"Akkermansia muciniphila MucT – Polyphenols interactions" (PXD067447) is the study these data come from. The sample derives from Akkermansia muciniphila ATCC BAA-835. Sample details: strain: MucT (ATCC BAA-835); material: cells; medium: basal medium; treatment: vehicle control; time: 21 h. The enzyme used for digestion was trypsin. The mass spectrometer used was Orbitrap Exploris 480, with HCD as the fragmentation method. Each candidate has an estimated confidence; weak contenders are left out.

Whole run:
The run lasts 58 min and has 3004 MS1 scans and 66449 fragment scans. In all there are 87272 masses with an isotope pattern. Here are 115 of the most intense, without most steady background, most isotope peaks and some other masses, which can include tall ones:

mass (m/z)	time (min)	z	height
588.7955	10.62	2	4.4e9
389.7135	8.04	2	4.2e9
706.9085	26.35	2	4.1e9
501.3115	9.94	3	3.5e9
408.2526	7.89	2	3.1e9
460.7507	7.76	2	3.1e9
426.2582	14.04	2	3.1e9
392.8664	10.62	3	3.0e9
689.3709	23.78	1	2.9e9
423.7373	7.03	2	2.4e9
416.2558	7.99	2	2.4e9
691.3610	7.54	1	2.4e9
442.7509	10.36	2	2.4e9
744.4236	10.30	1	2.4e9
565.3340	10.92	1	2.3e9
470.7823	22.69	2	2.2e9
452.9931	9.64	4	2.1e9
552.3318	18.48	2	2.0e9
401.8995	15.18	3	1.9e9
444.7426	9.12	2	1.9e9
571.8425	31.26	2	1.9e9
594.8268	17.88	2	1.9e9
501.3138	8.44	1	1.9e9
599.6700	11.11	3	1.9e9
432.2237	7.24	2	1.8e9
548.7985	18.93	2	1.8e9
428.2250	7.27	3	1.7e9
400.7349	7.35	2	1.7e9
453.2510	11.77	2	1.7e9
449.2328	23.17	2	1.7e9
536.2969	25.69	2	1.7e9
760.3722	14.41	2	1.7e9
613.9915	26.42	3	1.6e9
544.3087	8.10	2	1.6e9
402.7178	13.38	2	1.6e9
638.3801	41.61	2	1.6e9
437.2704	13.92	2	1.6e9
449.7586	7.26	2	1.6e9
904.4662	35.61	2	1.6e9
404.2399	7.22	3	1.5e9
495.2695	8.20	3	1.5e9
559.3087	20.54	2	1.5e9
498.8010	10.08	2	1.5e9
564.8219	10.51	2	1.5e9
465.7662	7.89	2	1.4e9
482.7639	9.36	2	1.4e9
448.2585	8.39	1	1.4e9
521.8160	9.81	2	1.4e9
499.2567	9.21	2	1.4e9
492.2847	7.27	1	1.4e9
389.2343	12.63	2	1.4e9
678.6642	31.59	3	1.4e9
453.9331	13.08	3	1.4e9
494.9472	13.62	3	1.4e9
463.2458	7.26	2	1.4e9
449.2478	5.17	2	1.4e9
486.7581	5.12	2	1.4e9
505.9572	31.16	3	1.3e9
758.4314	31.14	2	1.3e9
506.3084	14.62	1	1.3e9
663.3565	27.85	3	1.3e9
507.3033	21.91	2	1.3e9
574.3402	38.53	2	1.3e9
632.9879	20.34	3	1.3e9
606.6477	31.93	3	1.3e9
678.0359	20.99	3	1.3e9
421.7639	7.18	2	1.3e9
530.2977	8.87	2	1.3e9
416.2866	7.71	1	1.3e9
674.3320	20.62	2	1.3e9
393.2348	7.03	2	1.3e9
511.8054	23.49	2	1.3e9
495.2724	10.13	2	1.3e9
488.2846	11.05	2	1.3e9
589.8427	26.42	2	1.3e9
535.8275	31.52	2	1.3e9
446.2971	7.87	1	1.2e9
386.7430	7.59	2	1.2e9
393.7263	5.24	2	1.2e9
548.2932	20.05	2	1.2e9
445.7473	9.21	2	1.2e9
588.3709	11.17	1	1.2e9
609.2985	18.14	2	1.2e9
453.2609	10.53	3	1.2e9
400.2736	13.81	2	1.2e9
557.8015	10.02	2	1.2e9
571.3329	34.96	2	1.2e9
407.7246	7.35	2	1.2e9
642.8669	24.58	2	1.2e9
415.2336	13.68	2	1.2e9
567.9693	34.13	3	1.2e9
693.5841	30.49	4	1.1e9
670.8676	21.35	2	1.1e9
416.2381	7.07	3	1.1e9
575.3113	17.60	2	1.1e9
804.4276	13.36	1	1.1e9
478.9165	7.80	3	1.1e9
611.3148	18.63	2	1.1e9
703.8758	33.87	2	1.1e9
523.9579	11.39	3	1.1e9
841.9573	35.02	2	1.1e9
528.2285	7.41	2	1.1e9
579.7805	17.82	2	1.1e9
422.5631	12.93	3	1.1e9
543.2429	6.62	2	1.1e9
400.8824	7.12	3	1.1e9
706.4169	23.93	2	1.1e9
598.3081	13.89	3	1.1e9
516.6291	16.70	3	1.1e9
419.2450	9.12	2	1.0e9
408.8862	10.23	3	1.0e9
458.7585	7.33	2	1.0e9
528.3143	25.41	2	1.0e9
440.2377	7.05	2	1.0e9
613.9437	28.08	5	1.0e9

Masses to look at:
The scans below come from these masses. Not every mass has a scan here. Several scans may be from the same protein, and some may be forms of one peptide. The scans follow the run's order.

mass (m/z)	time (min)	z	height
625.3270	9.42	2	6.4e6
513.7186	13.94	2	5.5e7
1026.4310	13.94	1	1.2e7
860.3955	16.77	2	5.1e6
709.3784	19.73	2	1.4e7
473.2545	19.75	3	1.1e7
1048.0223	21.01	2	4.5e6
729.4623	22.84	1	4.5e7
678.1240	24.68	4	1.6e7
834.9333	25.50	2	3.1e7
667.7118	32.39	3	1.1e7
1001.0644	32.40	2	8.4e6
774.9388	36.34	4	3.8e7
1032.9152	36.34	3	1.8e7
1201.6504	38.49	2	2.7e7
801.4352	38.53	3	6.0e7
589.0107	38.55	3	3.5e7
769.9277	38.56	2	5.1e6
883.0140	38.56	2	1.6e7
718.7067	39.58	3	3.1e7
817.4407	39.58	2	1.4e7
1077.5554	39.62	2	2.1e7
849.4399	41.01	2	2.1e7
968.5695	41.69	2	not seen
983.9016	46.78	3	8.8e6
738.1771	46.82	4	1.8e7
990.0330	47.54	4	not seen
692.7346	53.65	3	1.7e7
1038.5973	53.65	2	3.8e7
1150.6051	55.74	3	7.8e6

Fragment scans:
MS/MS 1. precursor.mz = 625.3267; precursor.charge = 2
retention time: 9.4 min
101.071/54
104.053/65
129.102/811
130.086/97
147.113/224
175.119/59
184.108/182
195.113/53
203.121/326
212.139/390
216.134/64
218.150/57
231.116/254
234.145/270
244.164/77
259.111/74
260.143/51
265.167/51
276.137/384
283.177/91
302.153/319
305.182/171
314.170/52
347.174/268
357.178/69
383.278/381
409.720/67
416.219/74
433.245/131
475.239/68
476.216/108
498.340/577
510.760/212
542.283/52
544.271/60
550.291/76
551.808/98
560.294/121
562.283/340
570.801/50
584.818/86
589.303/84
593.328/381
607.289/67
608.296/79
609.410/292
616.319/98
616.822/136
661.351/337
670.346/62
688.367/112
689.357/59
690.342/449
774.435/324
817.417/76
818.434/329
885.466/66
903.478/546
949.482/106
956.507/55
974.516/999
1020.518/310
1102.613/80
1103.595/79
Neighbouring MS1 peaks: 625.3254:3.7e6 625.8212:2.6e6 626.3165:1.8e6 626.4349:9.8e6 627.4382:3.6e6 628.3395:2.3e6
Candidates:
1) M[Oxidation]KAELVEQASK (prob. 99%)
Protein: DNA-directed RNA polymerase, omega subunit (Amuc_1577, B2ULL0)
Assigned peaks: 101.071 imm(Q); 104.053 imm(M); 129.102 y1-H2O; 130.086 y1-NH3; 147.113 y1; 212.139 b2-CH4SO; 216.134 y2-H2O; 234.145 y2; 259.111 b2-NH3; 276.137 b2; 283.177 b3-CH4SO; 305.182 y3; 314.170 internal AEL; 347.174 b3; 357.178 internal VEQ; 433.245 y4; 476.216 b4; 544.271 y5-H2O; 551.808 y10++; 562.283 y5; 589.303 b5; 593.328 prec-CH4SO++; 616.319 prec-H2O++; 616.822 prec-H2O++ 13C; 661.351 y6; 688.367 b6; 774.435 y7; 817.417 b7; 885.466 y8-H2O; 903.478 y8; 956.507 y9-H2O; 974.516 y9; 1102.613 y10

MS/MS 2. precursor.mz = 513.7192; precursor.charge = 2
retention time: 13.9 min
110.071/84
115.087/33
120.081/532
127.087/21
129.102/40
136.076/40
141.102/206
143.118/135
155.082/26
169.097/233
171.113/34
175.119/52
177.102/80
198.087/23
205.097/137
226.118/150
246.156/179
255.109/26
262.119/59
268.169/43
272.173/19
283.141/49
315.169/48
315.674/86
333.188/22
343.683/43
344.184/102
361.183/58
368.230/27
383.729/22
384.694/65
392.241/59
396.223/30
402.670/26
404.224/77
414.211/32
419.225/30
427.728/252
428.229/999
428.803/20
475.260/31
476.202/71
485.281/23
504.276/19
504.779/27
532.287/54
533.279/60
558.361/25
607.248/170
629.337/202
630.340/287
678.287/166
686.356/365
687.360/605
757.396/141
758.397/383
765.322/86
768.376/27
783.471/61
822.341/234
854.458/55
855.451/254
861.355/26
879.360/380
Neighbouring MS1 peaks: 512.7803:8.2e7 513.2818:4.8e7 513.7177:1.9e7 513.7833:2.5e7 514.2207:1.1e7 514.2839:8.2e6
Candidates:
1) FGGSAMDDAR (prob. 99%)
Protein: Acetylglutamate kinase (argB, B2URE3)
Assigned peaks: 120.081 imm(F); 175.119 y1; 177.102 a2; 205.097 b2; 246.156 y2; 262.119 b3; 361.183 y3; 402.670 y8-H2O++; 607.248 y5; 678.287 y6; 765.322 y7; 822.341 y8; 861.355 y9-H2O; 879.360 y9
Apparently also in the isolation window: GLPAGPGAATGR (2+, m/z 512.78): 171.113 b2; 333.188 y3; 396.223 b5; 404.224 y4; 475.260 y5; 532.287 y6; 629.337 y7; 686.356 y8; 757.396 y9

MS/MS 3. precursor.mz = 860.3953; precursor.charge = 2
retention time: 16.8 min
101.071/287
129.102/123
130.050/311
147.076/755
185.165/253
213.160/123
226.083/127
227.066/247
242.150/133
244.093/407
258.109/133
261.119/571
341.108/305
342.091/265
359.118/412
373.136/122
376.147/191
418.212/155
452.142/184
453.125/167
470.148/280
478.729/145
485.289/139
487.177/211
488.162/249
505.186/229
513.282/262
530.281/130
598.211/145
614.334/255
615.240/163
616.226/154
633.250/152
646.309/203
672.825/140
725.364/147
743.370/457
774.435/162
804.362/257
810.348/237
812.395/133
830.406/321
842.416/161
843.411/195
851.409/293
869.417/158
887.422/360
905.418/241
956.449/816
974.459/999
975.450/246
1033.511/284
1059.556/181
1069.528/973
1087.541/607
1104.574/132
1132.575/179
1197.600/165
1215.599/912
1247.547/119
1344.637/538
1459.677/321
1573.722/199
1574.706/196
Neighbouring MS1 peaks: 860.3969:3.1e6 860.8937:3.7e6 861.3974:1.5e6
Candidates:
1) LVYHTESGSLQEDNQ (prob. 99%)
Protein: DNA-directed RNA polymerase, omega subunit (Amuc_1577, B2ULL0)
Assigned peaks: 101.071 imm(Q); 130.050 y1-NH3; 147.076 y1; 185.165 a2; 213.160 b2; 242.150 internal LQ; 244.093 y2-NH3; 258.109 internal QE; 261.119 y2; 359.118 y3-NH3; 373.136 internal QED; 376.147 y3; 478.729 b9-H2O++; 485.289 a4; 487.177 y4-H2O; 488.162 y4-NH3; 505.186 y4; 513.282 b4; 614.334 b5; 615.240 y5-H2O; 616.226 y5-NH3; 633.250 y5; 672.825 b12++; 725.364 b6-H2O; 743.370 b6; 812.395 b7-H2O; 830.406 b7; 869.417 b8-H2O; 887.422 b8; 956.449 b9-H2O; 974.459 b9; 1069.528 b10-H2O; 1087.541 b10; 1197.600 b11-H2O; 1215.599 b11; 1344.637 b12; 1459.677 b13; 1573.722 b14

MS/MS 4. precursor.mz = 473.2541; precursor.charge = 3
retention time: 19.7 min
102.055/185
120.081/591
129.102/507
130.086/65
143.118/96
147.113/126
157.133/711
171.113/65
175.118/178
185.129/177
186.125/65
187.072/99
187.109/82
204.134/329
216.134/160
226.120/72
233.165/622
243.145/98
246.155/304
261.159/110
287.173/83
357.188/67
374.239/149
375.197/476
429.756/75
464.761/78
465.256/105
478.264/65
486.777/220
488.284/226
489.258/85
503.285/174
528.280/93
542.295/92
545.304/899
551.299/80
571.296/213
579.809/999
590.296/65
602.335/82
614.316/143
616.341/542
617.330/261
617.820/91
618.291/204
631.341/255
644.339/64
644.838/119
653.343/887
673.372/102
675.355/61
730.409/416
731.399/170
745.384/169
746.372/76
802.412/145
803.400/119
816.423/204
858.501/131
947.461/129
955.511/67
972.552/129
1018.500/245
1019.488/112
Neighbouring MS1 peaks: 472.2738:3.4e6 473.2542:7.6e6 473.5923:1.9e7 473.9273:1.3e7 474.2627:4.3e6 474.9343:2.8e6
Candidates:
1) AISKAMAEAGLEAR (prob. 99%)
Protein: Acetylglutamate kinase (argB, B2URE3)
Assigned peaks: 102.055 imm(E); 157.133 a2; 175.118 y1; 185.129 b2; 246.155 y2; 287.173 internal SKA; 357.188 y3-H2O; 375.197 y3; 488.284 y4; 528.280 y5-NH3; 545.304 y5; 602.335 b6; 616.341 y6; 673.372 b7; 745.384 y7; 802.412 b8; 816.423 y8; 947.461 y9; 1018.500 y10

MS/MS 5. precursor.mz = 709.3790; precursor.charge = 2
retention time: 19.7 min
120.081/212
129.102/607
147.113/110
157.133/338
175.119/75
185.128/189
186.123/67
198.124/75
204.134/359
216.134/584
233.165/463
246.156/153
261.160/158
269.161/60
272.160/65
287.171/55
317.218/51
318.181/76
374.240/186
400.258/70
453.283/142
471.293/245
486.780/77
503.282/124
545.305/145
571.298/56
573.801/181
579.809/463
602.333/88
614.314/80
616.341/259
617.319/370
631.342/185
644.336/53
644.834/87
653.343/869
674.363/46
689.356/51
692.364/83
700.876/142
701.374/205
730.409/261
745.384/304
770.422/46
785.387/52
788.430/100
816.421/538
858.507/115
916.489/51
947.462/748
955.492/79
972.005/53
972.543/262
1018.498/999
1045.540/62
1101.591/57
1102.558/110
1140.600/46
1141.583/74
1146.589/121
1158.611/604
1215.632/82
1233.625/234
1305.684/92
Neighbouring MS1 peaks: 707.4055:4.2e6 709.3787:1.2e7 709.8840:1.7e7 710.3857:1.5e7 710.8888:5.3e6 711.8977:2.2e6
Same neutral mass as scan 4, at another charge and at about the same time. Recurring here: that scan's y1, y2, y5, y6, y7, y8, y9 and y10.
Candidates:
1) AISKAMAEAGLEAR (prob. 99%)
Protein: Acetylglutamate kinase (argB, B2URE3)
Assigned peaks: 157.133 a2; 175.119 y1; 185.128 b2; 198.124 internal SK-H2O; 216.134 internal SK; 246.156 y2; 269.161 internal SKA-H2O; 272.160 b3; 287.171 internal SKA; 400.258 b4; 453.283 b5-H2O; 471.293 b5; 545.305 y5; 573.801 y11++; 602.333 b6; 616.341 y6; 617.319 y12++; 745.384 y7; 785.387 b8-NH3; 816.421 y8; 947.462 y9; 1018.498 y10; 1146.589 y11; 1233.625 y12

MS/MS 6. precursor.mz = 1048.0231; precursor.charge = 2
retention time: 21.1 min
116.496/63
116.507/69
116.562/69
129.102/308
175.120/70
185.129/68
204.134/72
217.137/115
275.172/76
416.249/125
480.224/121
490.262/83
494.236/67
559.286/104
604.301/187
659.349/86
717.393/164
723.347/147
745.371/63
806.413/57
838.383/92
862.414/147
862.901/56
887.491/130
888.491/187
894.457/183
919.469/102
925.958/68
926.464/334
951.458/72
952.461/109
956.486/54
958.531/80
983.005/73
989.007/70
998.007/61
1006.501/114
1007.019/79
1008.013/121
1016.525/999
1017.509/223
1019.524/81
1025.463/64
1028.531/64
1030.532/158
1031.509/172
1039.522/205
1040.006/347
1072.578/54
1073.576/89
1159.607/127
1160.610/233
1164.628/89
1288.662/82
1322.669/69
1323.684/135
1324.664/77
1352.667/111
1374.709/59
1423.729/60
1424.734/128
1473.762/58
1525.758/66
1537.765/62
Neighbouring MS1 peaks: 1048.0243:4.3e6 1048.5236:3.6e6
Candidates:
1) IAANSNTTYSNAGLINNTAGK (prob. 99%)
Protein: Anaerobic ribonucleoside-triphosphate reductase (Amuc_0862, B2UQG0)
Assigned peaks: 129.102 y1-H2O; 185.129 b2; 204.134 y2; 275.172 y3; 490.262 y5; 604.301 y6; 717.393 y7; 887.491 y9; 958.531 y10; 1039.522 prec-NH3++; 1072.578 y11; 1159.607 y12; 1322.669 y13; 1423.729 y14

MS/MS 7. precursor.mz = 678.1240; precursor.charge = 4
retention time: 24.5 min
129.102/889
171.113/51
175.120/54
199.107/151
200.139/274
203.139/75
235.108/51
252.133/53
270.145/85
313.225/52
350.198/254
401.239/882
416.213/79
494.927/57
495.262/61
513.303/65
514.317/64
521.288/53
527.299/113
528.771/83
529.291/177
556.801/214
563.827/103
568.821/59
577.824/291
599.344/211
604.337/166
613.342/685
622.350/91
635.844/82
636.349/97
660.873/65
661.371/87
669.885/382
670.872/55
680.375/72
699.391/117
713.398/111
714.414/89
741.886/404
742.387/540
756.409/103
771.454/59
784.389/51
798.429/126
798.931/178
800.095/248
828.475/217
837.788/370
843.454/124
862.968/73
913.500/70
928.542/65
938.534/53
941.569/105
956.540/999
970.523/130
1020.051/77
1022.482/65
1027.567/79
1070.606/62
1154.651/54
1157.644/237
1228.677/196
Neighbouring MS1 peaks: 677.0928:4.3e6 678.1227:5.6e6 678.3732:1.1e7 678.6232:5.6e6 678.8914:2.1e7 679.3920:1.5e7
Candidates: unknown

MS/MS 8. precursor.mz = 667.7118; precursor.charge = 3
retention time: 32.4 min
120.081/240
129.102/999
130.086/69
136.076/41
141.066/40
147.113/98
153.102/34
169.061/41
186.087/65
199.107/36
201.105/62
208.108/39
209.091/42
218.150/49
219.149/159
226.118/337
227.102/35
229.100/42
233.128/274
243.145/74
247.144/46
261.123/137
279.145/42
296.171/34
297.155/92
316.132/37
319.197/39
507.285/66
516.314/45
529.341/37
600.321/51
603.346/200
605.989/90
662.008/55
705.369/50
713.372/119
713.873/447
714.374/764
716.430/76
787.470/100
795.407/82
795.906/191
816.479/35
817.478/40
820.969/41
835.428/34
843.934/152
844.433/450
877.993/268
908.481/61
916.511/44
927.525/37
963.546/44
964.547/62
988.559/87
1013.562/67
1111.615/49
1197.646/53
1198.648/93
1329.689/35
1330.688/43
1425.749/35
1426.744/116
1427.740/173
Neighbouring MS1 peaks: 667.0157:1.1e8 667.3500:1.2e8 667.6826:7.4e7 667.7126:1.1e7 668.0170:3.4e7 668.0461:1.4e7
Candidates:
1) FVNGLRVTTPEAISIVER (prob. 99%)
Protein: Acetylglutamate kinase (argB, B2URE3)
Assigned peaks: 120.081 imm(F); 219.149 a2; 247.144 b2; 507.285 y9++; 516.314 y4; 603.346 y5; 716.430 y6; 787.470 y7; 820.969 y15++; 877.993 y16++; 916.511 y8; 927.525 y17++; 988.559 b9; 1013.562 y9
Apparently also in the isolation window: ANKPYPMSFFMRPITAK (3+, m/z 667.01): 147.113 y1; 186.087 b2; 218.150 y2; 319.197 y3; 816.479 y7; 963.546 y8; 1197.646 y10

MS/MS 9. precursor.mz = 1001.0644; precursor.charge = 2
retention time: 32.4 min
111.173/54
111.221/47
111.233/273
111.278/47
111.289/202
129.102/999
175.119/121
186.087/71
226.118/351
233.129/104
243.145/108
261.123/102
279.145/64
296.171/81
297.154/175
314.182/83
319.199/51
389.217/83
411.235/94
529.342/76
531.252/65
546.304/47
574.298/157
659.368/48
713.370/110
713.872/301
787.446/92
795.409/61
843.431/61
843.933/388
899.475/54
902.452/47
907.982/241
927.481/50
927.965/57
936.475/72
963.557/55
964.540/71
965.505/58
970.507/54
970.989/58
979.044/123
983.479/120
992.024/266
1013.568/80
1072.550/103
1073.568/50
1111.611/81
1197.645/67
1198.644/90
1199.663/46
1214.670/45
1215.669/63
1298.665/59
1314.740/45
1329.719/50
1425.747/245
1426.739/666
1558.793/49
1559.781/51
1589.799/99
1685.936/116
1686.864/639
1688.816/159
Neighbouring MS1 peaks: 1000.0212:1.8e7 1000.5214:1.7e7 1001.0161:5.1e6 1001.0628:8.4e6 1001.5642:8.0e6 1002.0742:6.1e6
Candidates:
1) FVNGLRVTTPEAISIVER (prob. 90%)
Protein: Acetylglutamate kinase (argB, B2URE3)
Assigned peaks: 175.119 y1; 899.475 y8-NH3; 1013.568 y9; 1197.645 b11-NH3; 1198.644 y11-NH3; 1214.670 b11; 1215.669 y11; 1314.740 y12
Apparently also in the isolation window: ANKPYPMSFFMRPITAK (2+, m/z 1000.02): 186.087 b2; 319.199 y3; 529.342 y5; 963.557 y8; 1425.747 y12

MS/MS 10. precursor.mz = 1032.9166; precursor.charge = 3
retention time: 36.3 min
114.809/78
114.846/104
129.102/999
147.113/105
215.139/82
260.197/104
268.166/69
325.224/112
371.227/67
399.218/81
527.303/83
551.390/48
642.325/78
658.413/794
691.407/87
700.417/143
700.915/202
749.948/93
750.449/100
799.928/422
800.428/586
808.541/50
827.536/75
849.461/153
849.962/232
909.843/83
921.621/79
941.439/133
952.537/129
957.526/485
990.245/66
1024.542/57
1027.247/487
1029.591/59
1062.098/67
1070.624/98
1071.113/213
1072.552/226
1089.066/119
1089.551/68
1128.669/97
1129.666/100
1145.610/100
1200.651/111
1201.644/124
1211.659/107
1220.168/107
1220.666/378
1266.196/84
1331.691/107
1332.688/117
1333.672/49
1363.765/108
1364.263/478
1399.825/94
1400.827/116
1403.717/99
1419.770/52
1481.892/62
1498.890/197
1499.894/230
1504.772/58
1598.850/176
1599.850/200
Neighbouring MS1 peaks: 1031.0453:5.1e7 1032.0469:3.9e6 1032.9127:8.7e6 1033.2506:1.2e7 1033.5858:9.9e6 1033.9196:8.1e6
Candidates:
1) ELKPVKLIYISDVPGIMKDPSDPSTLIK (prob. 90%)
Protein: Acetylglutamate kinase (argB, B2URE3)
Assigned peaks: 129.102 y1-H2O; 147.113 y1; 215.139 a2; 260.197 y2; 268.166 internal PGI; 325.224 internal KPV; 371.227 b3; 527.303 internal PGIMK; 551.390 internal PVKLI; 642.325 internal PGIMKD; 658.413 y6; 691.407 b12-H2O++; 700.417 b12++; 700.915 b12++ 13C; 749.948 b13++; 750.449 b13++ 13C; 799.928 y15++; 800.428 y15++ 13C; 849.461 y16++; 849.962 y16++ 13C; 921.621 b8; 957.526 y9; 1027.247 prec-NH3+++; 1062.098 b19-NH3++; 1072.552 y10; 1200.651 y11; 1201.644 y22++; 1211.659 b22-NH3++; 1220.168 b22++; 1331.691 y12; 1332.688 y12 13C; 1363.765 y25++; 1399.825 b12; 1400.827 b12 13C; 1498.890 b13; 1499.894 b13 13C; 1598.850 y15; 1599.850 y15 13C

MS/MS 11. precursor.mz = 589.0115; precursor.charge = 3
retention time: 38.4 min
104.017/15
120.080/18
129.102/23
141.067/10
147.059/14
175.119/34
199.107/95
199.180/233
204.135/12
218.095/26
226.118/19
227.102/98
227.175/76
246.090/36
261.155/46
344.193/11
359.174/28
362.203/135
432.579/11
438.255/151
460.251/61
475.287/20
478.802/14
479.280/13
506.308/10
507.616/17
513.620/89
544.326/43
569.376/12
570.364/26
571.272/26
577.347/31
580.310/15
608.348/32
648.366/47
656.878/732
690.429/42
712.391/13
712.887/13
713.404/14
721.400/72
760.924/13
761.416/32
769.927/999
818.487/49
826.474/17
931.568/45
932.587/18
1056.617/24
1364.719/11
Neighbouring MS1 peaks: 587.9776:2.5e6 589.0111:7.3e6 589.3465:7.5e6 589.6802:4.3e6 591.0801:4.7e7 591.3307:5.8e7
Candidates:
1) IIPEPQMLINVVSRR (prob. 99%)
Protein: DNA-directed RNA polymerase, omega subunit (Amuc_1577, B2ULL0)
Assigned peaks: 175.119 y1; 199.107 internal PE-CO; 199.180 a2; 226.118 internal PQ; 227.102 internal PE; 227.175 b2; 478.802 y8++; 513.620 y13+++; 544.326 y9++; 608.348 y10++; 648.366 y11-NH3++; 656.878 y11++; 712.391 y12-H2O++; 712.887 y12-NH3++; 713.404 y6-NH3; 721.400 y12++; 760.924 y13-H2O++; 761.416 y13-NH3++; 769.927 y13++; 826.474 y14++

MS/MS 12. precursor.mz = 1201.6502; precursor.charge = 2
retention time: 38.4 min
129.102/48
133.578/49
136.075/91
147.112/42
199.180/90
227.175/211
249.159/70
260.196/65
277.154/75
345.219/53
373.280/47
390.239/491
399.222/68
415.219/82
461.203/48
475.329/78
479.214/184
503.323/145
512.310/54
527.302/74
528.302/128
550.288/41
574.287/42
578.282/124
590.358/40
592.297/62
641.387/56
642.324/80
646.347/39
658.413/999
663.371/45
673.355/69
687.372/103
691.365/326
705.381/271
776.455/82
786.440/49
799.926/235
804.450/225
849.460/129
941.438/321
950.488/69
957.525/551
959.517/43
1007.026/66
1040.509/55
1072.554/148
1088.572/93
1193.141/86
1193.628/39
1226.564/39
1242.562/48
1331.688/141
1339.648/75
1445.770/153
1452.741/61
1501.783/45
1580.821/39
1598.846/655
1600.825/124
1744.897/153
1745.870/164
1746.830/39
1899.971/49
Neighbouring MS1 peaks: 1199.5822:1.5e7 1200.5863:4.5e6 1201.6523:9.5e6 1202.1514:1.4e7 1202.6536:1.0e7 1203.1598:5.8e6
Against scan 10, this peptide measures about 694.44 Da lighter. The peaks in common include that scan's y2, y6, y9, y10, y12, y15, y15++ and y16++. Moved by the same mass: that scan's b8 to 227.175 (b2 here), b12 to 705.381 (b6 here), b13 to 804.450 (b7 here).
Candidates:
1) LIYISDVPGIMKDPSDPSTLIK (prob. 99%)
Protein: Acetylglutamate kinase (argB, B2URE3)
Assigned peaks: 129.102 y1-H2O; 136.075 imm(Y); 147.112 y1; 199.180 a2; 227.175 b2; 249.159 internal IY-CO; 260.196 y2; 277.154 internal IY; 373.280 y3; 390.239 b3; 399.222 internal PSTL; 415.219 internal ISDV; 475.329 a4; 479.214 internal YISD; 503.323 b4; 512.310 internal PSTLI; 527.302 internal PGIMK; 590.358 b5; 641.387 y6-NH3; 642.324 internal PGIMKD; 658.413 y6; 687.372 b6-H2O; 705.381 b6; 776.455 a7; 786.440 b7-H2O; 799.926 y15++; 804.450 b7; 849.460 y16++; 950.488 y18++; 957.525 y9; 1007.026 y19++; 1072.554 y10; 1088.572 y20++; 1193.141 prec-NH3++; 1331.688 y12; 1445.770 b13; 1501.783 y14; 1580.821 y15-H2O; 1598.846 y15; 1899.971 y18

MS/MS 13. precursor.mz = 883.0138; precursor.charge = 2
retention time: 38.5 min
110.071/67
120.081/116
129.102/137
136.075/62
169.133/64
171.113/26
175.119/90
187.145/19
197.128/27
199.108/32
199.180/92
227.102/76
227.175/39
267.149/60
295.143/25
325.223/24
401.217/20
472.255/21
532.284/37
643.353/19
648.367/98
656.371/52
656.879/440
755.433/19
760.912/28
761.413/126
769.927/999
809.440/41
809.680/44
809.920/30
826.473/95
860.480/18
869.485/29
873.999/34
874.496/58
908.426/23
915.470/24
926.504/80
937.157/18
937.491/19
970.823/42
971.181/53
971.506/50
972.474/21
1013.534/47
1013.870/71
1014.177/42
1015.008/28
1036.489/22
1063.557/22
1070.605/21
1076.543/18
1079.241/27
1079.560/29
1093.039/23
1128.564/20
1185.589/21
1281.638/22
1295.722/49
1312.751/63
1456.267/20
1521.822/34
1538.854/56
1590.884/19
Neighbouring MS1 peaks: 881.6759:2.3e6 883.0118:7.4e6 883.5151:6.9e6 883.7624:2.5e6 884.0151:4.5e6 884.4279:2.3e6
The same neutral mass as scan 11, at another charge and at about the same time. Recurring here: that scan's b2, y1, y11++, y13++ and y14++.
Candidates:
1) IIPEPQMLINVVSRR (prob. 90%)
Protein: DNA-directed RNA polymerase, omega subunit (Amuc_1577, B2ULL0)
Assigned peaks: 175.119 y1; 199.108 internal PE-CO; 199.180 a2; 227.102 internal PE; 227.175 b2; 648.367 y11-NH3++; 656.879 y11++; 761.413 y13-NH3++; 769.927 y13++; 826.473 y14++; 873.999 prec-H2O++; 874.496 prec-NH3++; 1070.605 y9-NH3; 1295.722 y11-NH3; 1312.751 y11; 1521.822 y13-NH3; 1538.854 y13
Apparently also in the isolation window: FFPVKTTSDLFLLRSDAIAVDEHGNVALAPER (4+, m/z 882.97): 295.143 b2; 401.217 y3; 472.255 y4; 656.371 y6; 869.485 y8; 926.504 y9; 1063.557 y10

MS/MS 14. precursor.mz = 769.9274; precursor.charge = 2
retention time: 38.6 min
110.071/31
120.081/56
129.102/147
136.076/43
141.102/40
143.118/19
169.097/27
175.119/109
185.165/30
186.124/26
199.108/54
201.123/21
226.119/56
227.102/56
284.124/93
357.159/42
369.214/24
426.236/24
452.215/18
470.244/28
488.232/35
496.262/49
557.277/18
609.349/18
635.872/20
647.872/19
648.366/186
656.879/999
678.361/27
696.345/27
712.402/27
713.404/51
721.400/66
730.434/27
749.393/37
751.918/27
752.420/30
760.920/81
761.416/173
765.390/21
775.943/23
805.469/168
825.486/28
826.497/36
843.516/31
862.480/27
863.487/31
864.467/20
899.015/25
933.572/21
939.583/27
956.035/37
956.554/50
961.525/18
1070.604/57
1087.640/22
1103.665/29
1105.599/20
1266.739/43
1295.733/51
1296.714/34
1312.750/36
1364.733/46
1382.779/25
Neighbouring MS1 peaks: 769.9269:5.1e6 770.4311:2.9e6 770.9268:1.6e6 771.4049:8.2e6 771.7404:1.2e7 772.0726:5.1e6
Compared with scan 11, this peptide measures about 226.17 Da lighter. The two peak together, so the shorter may have broken off the longer in the ion source. Recurring here: that scan's y1, y11++ and y12++.
Candidates:
1) PEPQMLINVVSRR (prob. 99%)
Protein: DNA-directed RNA polymerase, omega subunit (Amuc_1577, B2ULL0)
Assigned peaks: 175.119 y1; 199.108 a2; 226.119 internal PQ; 227.102 b2; 357.159 internal PQM; 452.215 b4; 470.244 internal PQML; 647.872 y11-H2O++; 648.366 y11-NH3++; 656.879 y11++; 713.404 y6-NH3; 721.400 y12++; 730.434 y6; 760.920 prec-H2O++; 761.416 prec-NH3++; 843.516 y7; 1070.604 y9-NH3; 1087.640 y9; 1295.733 y11-NH3; 1312.750 y11; 1364.733 b12

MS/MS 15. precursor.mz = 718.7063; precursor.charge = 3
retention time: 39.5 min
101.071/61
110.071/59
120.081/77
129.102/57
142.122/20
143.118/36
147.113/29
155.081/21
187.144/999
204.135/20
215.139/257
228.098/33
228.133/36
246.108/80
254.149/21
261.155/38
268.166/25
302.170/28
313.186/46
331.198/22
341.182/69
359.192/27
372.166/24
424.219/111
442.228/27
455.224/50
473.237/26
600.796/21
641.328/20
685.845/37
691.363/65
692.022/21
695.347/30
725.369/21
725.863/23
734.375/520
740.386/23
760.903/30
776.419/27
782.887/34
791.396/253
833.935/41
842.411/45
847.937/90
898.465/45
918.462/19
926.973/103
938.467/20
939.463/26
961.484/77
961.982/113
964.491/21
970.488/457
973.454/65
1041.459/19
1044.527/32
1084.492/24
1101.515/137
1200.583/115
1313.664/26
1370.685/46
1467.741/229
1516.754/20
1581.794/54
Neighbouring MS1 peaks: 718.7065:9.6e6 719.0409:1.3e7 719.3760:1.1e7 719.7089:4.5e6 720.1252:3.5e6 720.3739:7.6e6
Candidates:
1) TLSGTINPGLVQMFRDYGGK (prob. 99%)
Protein: Acetylglutamate kinase (argB, B2URE3)
Assigned peaks: 101.071 imm(Q); 120.081 imm(F); 129.102 y1-H2O; 147.113 y1; 155.081 internal PG; 187.144 a2; 204.135 y2; 215.139 b2; 228.098 internal SGT-H2O; 228.133 internal IN; 246.108 internal SGT; 261.155 y3; 268.166 internal PGL; 302.170 b3; 331.198 a4; 341.182 b4-H2O; 359.192 b4; 424.219 y4; 442.228 b5-H2O; 600.796 y10++; 685.845 y12++; 695.347 y6; 725.369 y13-H2O++; 725.863 y13-NH3++; 734.375 y13++; 782.887 y14-NH3++; 791.396 y14++; 842.411 y7; 847.937 y15++; 898.465 y16++; 918.462 y17-NH3++; 926.973 y17++; 938.467 b17-H2O++; 961.484 y18-H2O++; 961.982 y18-NH3++; 970.488 y18++; 973.454 y8; 1084.492 y9-NH3; 1101.515 y9; 1200.583 y10; 1313.664 y11; 1370.685 y12; 1467.741 y13; 1581.794 y14

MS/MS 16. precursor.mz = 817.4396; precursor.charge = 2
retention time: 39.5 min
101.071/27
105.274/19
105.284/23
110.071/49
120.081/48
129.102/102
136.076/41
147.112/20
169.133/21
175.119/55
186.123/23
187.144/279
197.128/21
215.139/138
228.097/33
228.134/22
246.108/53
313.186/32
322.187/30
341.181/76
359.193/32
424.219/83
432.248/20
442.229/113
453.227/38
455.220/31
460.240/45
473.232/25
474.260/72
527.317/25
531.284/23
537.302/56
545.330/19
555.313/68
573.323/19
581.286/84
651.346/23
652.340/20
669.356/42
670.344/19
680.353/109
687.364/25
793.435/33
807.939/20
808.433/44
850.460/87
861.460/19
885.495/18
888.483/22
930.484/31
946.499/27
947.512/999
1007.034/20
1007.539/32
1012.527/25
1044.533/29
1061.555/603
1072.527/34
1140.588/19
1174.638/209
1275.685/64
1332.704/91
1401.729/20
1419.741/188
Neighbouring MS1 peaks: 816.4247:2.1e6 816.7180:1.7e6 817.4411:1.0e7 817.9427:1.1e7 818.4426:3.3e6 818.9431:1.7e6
Against scan 15, the neutral mass is about 520.23 Da lighter. Shared peaks include scan 15's b2 and b4. Moved by the same mass: scan 15's y6 to 175.119 (y1 here), y7 to 322.187 (y2 here), y8 to 453.227 (y3 here), y9 to 581.286 (y4 here), y10 to 680.353 (y5 here).
Candidates:
1) TLSGTINPGLVQMFR (prob. 99%)
Protein: Acetylglutamate kinase (argB, B2URE3)
Assigned peaks: 101.071 imm(Q); 120.081 imm(F); 175.119 y1; 187.144 a2; 197.128 b2-H2O; 215.139 b2; 228.097 internal SGT-H2O; 228.134 internal IN; 246.108 internal SGT; 322.187 y2; 341.181 b4-H2O; 359.193 b4; 432.248 a5; 442.229 b5-H2O; 453.227 y3; 460.240 b5; 474.260 y8++; 531.284 y9++; 545.330 a6; 555.313 b6-H2O; 573.323 b6; 581.286 y4; 669.356 b7-H2O; 670.344 b7-NH3; 680.353 y5; 687.364 b7; 793.435 y6; 808.433 prec-H2O++; 850.460 y7; 930.484 y8-NH3; 947.512 y8; 1044.533 y9-NH3; 1061.555 y9; 1174.638 y10; 1275.685 y11; 1332.704 y12; 1401.729 y13-H2O; 1419.741 y13

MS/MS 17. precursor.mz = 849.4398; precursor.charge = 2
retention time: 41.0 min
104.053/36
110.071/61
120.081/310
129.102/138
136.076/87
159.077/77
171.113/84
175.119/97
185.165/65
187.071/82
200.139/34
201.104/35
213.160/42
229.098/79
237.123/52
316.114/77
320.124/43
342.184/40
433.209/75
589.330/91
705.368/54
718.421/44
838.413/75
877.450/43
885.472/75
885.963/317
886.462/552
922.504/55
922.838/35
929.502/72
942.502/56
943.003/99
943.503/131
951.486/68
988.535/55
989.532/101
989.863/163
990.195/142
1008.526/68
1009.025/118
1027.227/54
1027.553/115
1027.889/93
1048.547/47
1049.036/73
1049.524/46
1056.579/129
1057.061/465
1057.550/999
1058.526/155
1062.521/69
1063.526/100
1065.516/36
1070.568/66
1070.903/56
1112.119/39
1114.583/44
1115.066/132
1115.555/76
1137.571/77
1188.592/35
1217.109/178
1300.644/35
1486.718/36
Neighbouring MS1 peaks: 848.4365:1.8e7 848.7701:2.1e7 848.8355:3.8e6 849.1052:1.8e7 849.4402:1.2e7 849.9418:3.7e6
Candidates:
1) VIANYWLDQVYSAR (prob. 90%)
Protein: Anaerobic ribonucleoside-triphosphate reductase (Amuc_0862, B2UQG0)
Assigned peaks: 136.076 imm(Y); 175.119 y1; 185.165 a2; 213.160 b2; 705.368 y6-H2O; 838.413 y7; 951.486 y8; 1137.571 y9; 1300.644 y10

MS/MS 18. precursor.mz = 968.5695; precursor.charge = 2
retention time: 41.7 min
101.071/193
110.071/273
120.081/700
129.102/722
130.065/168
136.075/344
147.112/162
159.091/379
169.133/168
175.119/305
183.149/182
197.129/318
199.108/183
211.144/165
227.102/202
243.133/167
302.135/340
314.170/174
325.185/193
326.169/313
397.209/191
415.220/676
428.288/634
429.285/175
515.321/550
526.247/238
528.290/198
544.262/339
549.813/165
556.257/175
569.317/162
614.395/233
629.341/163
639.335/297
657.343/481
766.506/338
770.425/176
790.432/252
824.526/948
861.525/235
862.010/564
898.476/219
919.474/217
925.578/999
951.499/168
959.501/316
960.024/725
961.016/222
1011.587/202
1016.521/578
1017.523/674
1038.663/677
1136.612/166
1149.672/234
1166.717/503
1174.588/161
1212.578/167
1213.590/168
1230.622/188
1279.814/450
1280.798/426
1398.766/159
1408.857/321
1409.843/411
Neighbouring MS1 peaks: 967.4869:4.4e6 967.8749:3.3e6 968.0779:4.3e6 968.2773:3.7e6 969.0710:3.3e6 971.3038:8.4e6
Candidates:
1) ITEALELQITPIVSPLAK (prob. 99%)
Protein: Acetylglutamate kinase (argB, B2URE3)
Assigned peaks: 101.071 imm(Q); 129.102 y1-H2O; 147.112 y1; 183.149 internal PI-CO; 197.129 b2-H2O; 199.108 internal TP; 211.144 internal PI; 243.133 internal LE; 302.135 internal TEA; 314.170 internal EAL; 326.169 b3-H2O; 397.209 b4-H2O; 415.220 b4; 428.288 y4; 515.321 y5; 614.395 y6; 639.335 b6-H2O; 657.343 b6; 770.425 b7; 824.526 y8; 898.476 b8; 925.578 y9; 1011.587 b9; 1038.663 y10; 1149.672 y11-NH3; 1166.717 y11; 1279.814 y12; 1408.857 y13

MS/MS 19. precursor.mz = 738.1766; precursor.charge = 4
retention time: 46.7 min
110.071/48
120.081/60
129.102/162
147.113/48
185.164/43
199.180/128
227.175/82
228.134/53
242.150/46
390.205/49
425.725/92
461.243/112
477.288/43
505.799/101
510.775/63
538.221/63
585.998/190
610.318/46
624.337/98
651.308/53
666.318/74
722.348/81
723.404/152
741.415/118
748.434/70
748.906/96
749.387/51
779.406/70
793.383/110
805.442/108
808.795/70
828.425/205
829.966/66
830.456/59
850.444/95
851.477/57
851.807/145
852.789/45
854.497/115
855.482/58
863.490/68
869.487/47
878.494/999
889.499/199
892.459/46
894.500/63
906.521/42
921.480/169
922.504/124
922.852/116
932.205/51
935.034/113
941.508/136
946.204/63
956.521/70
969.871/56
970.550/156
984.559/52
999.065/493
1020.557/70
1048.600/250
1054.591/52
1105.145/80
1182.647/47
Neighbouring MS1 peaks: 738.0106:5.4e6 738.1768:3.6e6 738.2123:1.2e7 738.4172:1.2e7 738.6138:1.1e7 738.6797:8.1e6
Candidates:
1) LIEQASVIVGALPYLQAYRDKTFLIK (prob. 90%)
Protein: Acetylglutamate kinase (argB, B2URE3)
Assigned peaks: 120.081 imm(F); 129.102 y1-H2O; 147.113 y1; 199.180 a2; 227.175 b2; 228.134 internal VGA; 242.150 internal LQ; 585.998 y14+++; 624.337 b6-H2O; 723.404 b7-H2O; 741.415 b7; 748.434 y12++; 829.966 y13++; 854.497 b8; 869.487 y14-H2O++; 878.494 y14++; 935.034 y15++; 946.204 y25+++; 970.550 y16++; 999.065 y17++; 1048.600 y18++; 1105.145 y19++
Apparently also in the isolation window: KHAEEALAAVLESIKEGVQESGKVQIIGFGTFATK (5+, m/z 738.01): 666.318 b6; 779.406 b7; 828.425 y8; 850.444 b8; 921.480 b9; 941.508 y9; 1054.591 y10; 1182.647 y11

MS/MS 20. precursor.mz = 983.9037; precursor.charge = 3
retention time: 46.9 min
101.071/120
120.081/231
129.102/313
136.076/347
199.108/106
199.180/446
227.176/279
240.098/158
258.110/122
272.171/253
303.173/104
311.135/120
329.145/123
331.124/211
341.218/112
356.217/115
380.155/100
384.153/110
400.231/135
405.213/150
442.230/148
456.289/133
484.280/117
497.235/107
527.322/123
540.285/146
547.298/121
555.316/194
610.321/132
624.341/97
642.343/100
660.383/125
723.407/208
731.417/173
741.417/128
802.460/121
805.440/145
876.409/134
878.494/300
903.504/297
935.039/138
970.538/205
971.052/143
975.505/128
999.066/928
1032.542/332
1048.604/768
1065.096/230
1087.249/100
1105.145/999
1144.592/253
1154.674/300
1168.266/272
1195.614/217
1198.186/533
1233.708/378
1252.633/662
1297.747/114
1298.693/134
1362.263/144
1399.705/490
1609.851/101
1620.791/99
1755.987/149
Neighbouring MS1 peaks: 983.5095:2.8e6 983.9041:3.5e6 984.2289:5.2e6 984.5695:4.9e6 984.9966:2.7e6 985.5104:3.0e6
Same neutral mass as scan 19, at another charge and at about the same time. Shared peaks include scan 19's b2, b7, y14++, y15++, y17++, y18++ and y19++.
Candidates:
1) LIEQASVIVGALPYLQAYRDKTFLIK (prob. 90%)
Protein: Acetylglutamate kinase (argB, B2URE3)
Assigned peaks: 101.071 imm(Q); 120.081 imm(F); 129.102 y1-H2O; 136.076 imm(Y); 199.180 a2; 227.176 b2; 240.098 internal EQ-H2O; 258.110 internal EQ; 311.135 internal EQA-H2O; 329.145 internal EQA; 341.218 internal IVGA; 356.217 b3; 442.230 internal IEQA; 484.280 b4; 527.322 a5; 555.316 b5; 624.341 b6-H2O; 642.343 b6; 723.407 b7-H2O; 741.417 b7; 878.494 y14++; 935.039 y15++; 999.066 y17++; 1048.604 y18++; 1105.145 y19++; 1154.674 y20++; 1198.186 y21++; 1233.708 y22++; 1297.747 y23++; 1362.263 y24++; 1755.987 y14
Apparently also in the isolation window: ALYGYFGYETAALFQPR (2+, m/z 983.99): 272.171 y2; 400.231 y3; 405.213 b4; 547.298 y4; 660.383 y5; 731.417 y6; 802.460 y7; 903.504 y8; 1032.542 y9; 1195.614 y10; 1252.633 y11; 1399.705 y12

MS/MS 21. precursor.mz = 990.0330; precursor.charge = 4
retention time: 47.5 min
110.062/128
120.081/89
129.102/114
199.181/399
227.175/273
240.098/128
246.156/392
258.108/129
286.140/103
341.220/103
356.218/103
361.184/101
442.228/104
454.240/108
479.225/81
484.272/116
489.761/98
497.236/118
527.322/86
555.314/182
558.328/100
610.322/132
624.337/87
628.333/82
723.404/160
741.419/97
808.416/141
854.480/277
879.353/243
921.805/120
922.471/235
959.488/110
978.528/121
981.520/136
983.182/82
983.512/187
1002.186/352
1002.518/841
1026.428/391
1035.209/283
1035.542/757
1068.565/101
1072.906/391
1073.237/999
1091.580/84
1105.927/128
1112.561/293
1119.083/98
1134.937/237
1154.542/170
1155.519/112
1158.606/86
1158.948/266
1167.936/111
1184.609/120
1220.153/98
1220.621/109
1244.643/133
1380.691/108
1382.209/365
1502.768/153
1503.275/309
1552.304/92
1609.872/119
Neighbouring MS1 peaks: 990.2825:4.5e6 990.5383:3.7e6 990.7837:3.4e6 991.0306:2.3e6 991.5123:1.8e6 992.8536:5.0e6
Against scan 20, this peptide measures about 1007.41 Da heavier. The peaks in common include that scan's b2, b3, b4, b5 and b7. Shifted by that mass, divided by the ion's charge: that scan's y14++ to 1382.209 (y24++ here), y17++ to 1502.768 (y27++ here), y18++ to 1552.304 (y28++ here).
Candidates:
1) LIEQASVIVGALPYLQAYRDKTFLIKFGGSAMDDAR (prob. 90%)
Protein: Acetylglutamate kinase (argB, B2URE3)
Assigned peaks: 120.081 imm(F); 199.181 a2; 227.175 b2; 240.098 internal EQ-H2O; 246.156 y2; 258.108 internal EQ; 341.220 internal IVGA; 356.218 b3; 361.184 y3; 442.228 internal IEQA; 484.272 b4; 527.322 a5; 555.314 b5; 624.337 b6-H2O; 723.404 b7-H2O; 741.419 b7; 879.353 y9; 921.805 y24+++; 959.488 y25+++; 983.182 y26+++; 983.512 y26+++ 13C; 1002.186 y27+++; 1002.518 y27+++ 13C; 1026.428 y10; 1035.209 y28+++; 1035.542 y28+++ 13C; 1072.906 y29+++; 1073.237 y29+++ 13C; 1105.927 y30+++; 1134.937 y31+++; 1154.542 y11; 1158.606 y32+++; 1158.948 y32+++ 13C; 1380.691 y13; 1382.209 y24++; 1502.768 y27++; 1503.275 y27++ 13C; 1552.304 y28++

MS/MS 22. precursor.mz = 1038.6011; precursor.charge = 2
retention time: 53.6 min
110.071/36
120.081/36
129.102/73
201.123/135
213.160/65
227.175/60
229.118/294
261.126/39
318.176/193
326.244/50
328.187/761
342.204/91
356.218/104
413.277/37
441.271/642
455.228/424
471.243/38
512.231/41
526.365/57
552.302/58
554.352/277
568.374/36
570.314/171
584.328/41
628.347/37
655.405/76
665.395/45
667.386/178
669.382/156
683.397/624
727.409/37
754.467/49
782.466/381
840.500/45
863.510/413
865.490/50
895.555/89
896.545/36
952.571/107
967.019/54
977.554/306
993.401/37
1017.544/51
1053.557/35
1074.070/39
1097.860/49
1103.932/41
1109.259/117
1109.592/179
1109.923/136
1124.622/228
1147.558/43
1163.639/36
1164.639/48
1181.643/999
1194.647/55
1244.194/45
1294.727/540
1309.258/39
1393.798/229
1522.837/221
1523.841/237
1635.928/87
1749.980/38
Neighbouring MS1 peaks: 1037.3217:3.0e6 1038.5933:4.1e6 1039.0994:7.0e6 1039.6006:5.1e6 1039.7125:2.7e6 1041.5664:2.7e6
Candidates:
1) DIVLLEVLGFNPVIVHGGGK (prob. 99%)
Protein: Acetylglutamate kinase (argB, B2URE3)
Assigned peaks: 110.071 imm(H); 120.081 imm(F); 129.102 y1-H2O; 201.123 a2; 213.160 internal IV; 227.175 internal LL; 229.118 b2; 318.176 y4; 326.244 internal IVL; 328.187 b3; 342.204 internal LEV; 356.218 internal LLE; 413.277 a4; 441.271 b4; 554.352 b5; 655.405 a6; 667.386 y7; 683.397 b6; 754.467 a7; 782.466 b7; 863.510 y9; 895.555 b8; 952.571 b9; 977.554 y10; 1124.622 y11; 1181.643 y12; 1294.727 y13; 1393.798 y14; 1522.837 y15; 1523.841 y15 13C; 1635.928 y16

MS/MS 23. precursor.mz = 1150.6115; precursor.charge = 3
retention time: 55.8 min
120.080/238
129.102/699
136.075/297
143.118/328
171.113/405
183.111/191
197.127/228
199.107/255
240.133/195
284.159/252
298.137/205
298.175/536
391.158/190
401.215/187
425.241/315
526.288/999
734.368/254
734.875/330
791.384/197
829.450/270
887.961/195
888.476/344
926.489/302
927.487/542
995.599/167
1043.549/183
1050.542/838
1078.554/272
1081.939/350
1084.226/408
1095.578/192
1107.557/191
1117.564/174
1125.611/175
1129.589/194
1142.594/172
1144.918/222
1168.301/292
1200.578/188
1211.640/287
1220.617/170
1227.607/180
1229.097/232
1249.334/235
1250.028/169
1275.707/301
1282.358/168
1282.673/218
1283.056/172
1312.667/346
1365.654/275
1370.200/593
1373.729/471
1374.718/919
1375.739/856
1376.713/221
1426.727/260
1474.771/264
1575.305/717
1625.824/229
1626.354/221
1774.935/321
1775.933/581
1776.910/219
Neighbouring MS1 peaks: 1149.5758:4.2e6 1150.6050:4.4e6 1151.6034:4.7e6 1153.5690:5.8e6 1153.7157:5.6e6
Relative to scan 15, this peptide measures about 1295.72 Da heavier. Shared peaks include scan 15's y10, y13++ and y14++.
Candidates:
1) VTTPEAISIVERTLSGTINPGLVQMFRDYGGK (prob. 60%)
Protein: Acetylglutamate kinase (argB, B2URE3), if the peptide is right
Assigned peaks: 120.080 imm(F); 129.102 y1-H2O; 136.075 imm(Y); 183.111 b2-H2O; 284.159 b3-H2O; 734.368 y13++; 734.875 y13++ 13C; 791.384 y14++; 926.489 b18-NH3++; 1125.611 b22++; 1144.918 prec-NH3+++; 1200.578 y10

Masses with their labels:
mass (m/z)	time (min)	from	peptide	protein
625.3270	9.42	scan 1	M[Oxidation]KAELVEQASK	DNA-directed RNA polymerase, omega subunit (B2ULL0)
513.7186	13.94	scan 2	FGGSAMDDAR	argB
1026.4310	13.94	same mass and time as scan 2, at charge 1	FGGSAMDDAR	argB
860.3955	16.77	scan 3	LVYHTESGSLQEDNQ	DNA-directed RNA polymerase, omega subunit (B2ULL0)
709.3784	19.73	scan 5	AISKAMAEAGLEAR	argB
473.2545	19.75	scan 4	AISKAMAEAGLEAR	argB
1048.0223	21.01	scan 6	IAANSNTTYSNAGLINNTAGK	Anaerobic ribonucleoside-triphosphate reductase (B2UQG0)
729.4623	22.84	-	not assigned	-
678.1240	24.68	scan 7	not assigned	-
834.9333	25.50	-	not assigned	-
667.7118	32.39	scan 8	FVNGLRVTTPEAISIVER	argB
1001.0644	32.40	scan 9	FVNGLRVTTPEAISIVER	argB
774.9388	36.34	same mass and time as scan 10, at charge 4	ELKPVKLIYISDVPGIMKDPSDPSTLIK	argB
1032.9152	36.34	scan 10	ELKPVKLIYISDVPGIMKDPSDPSTLIK	argB
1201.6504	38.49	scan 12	LIYISDVPGIMKDPSDPSTLIK	argB
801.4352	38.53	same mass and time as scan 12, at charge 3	LIYISDVPGIMKDPSDPSTLIK	argB
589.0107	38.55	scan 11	IIPEPQMLINVVSRR	DNA-directed RNA polymerase, omega subunit (B2ULL0)
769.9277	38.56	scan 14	PEPQMLINVVSRR	DNA-directed RNA polymerase, omega subunit (B2ULL0)
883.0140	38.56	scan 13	IIPEPQMLINVVSRR	DNA-directed RNA polymerase, omega subunit (B2ULL0)
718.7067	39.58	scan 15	TLSGTINPGLVQMFRDYGGK	argB
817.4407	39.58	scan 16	TLSGTINPGLVQMFR	argB
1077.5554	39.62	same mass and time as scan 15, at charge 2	TLSGTINPGLVQMFRDYGGK	argB
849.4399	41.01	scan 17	VIANYWLDQVYSAR	Anaerobic ribonucleoside-triphosphate reductase (B2UQG0)
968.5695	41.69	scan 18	ITEALELQITPIVSPLAK	argB
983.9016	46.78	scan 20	LIEQASVIVGALPYLQAYRDKTFLIK	argB
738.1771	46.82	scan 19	LIEQASVIVGALPYLQAYRDKTFLIK	argB
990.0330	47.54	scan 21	LIEQASVIVGALPYLQAYRDKTFLIKFGGSAMDDAR	argB
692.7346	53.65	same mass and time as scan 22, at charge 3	DIVLLEVLGFNPVIVHGGGK	argB
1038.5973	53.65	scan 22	DIVLLEVLGFNPVIVHGGGK	argB
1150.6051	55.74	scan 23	VTTPEAISIVERTLSGTINPGLVQMFRDYGGK (uncertain)	argB, if the peptide is right

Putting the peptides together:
- Scans 1, 3, 11, 13 and 14: 4 peptides of DNA-directed RNA polymerase, omega subunit (Amuc_1577, B2ULL0). These scans cover residues 1-26 and 59-73 of its 73 residues.
- Scans 2, 4, 5, 8, 9, 10, 12, 15, 16, 18, 19, 20, 21 and 22: 11 peptides of Acetylglutamate kinase (argB, B2URE3). These scans cover residues 8-43, 51-122, 163-180 and 202-229 of its 297 residues. Scan 23 may belong here too.
- Scans 6 and 17: 2 peptides of Anaerobic ribonucleoside-triphosphate reductase (Amuc_0862, B2UQG0). These scans cover residues 119-153 of its 698 residues.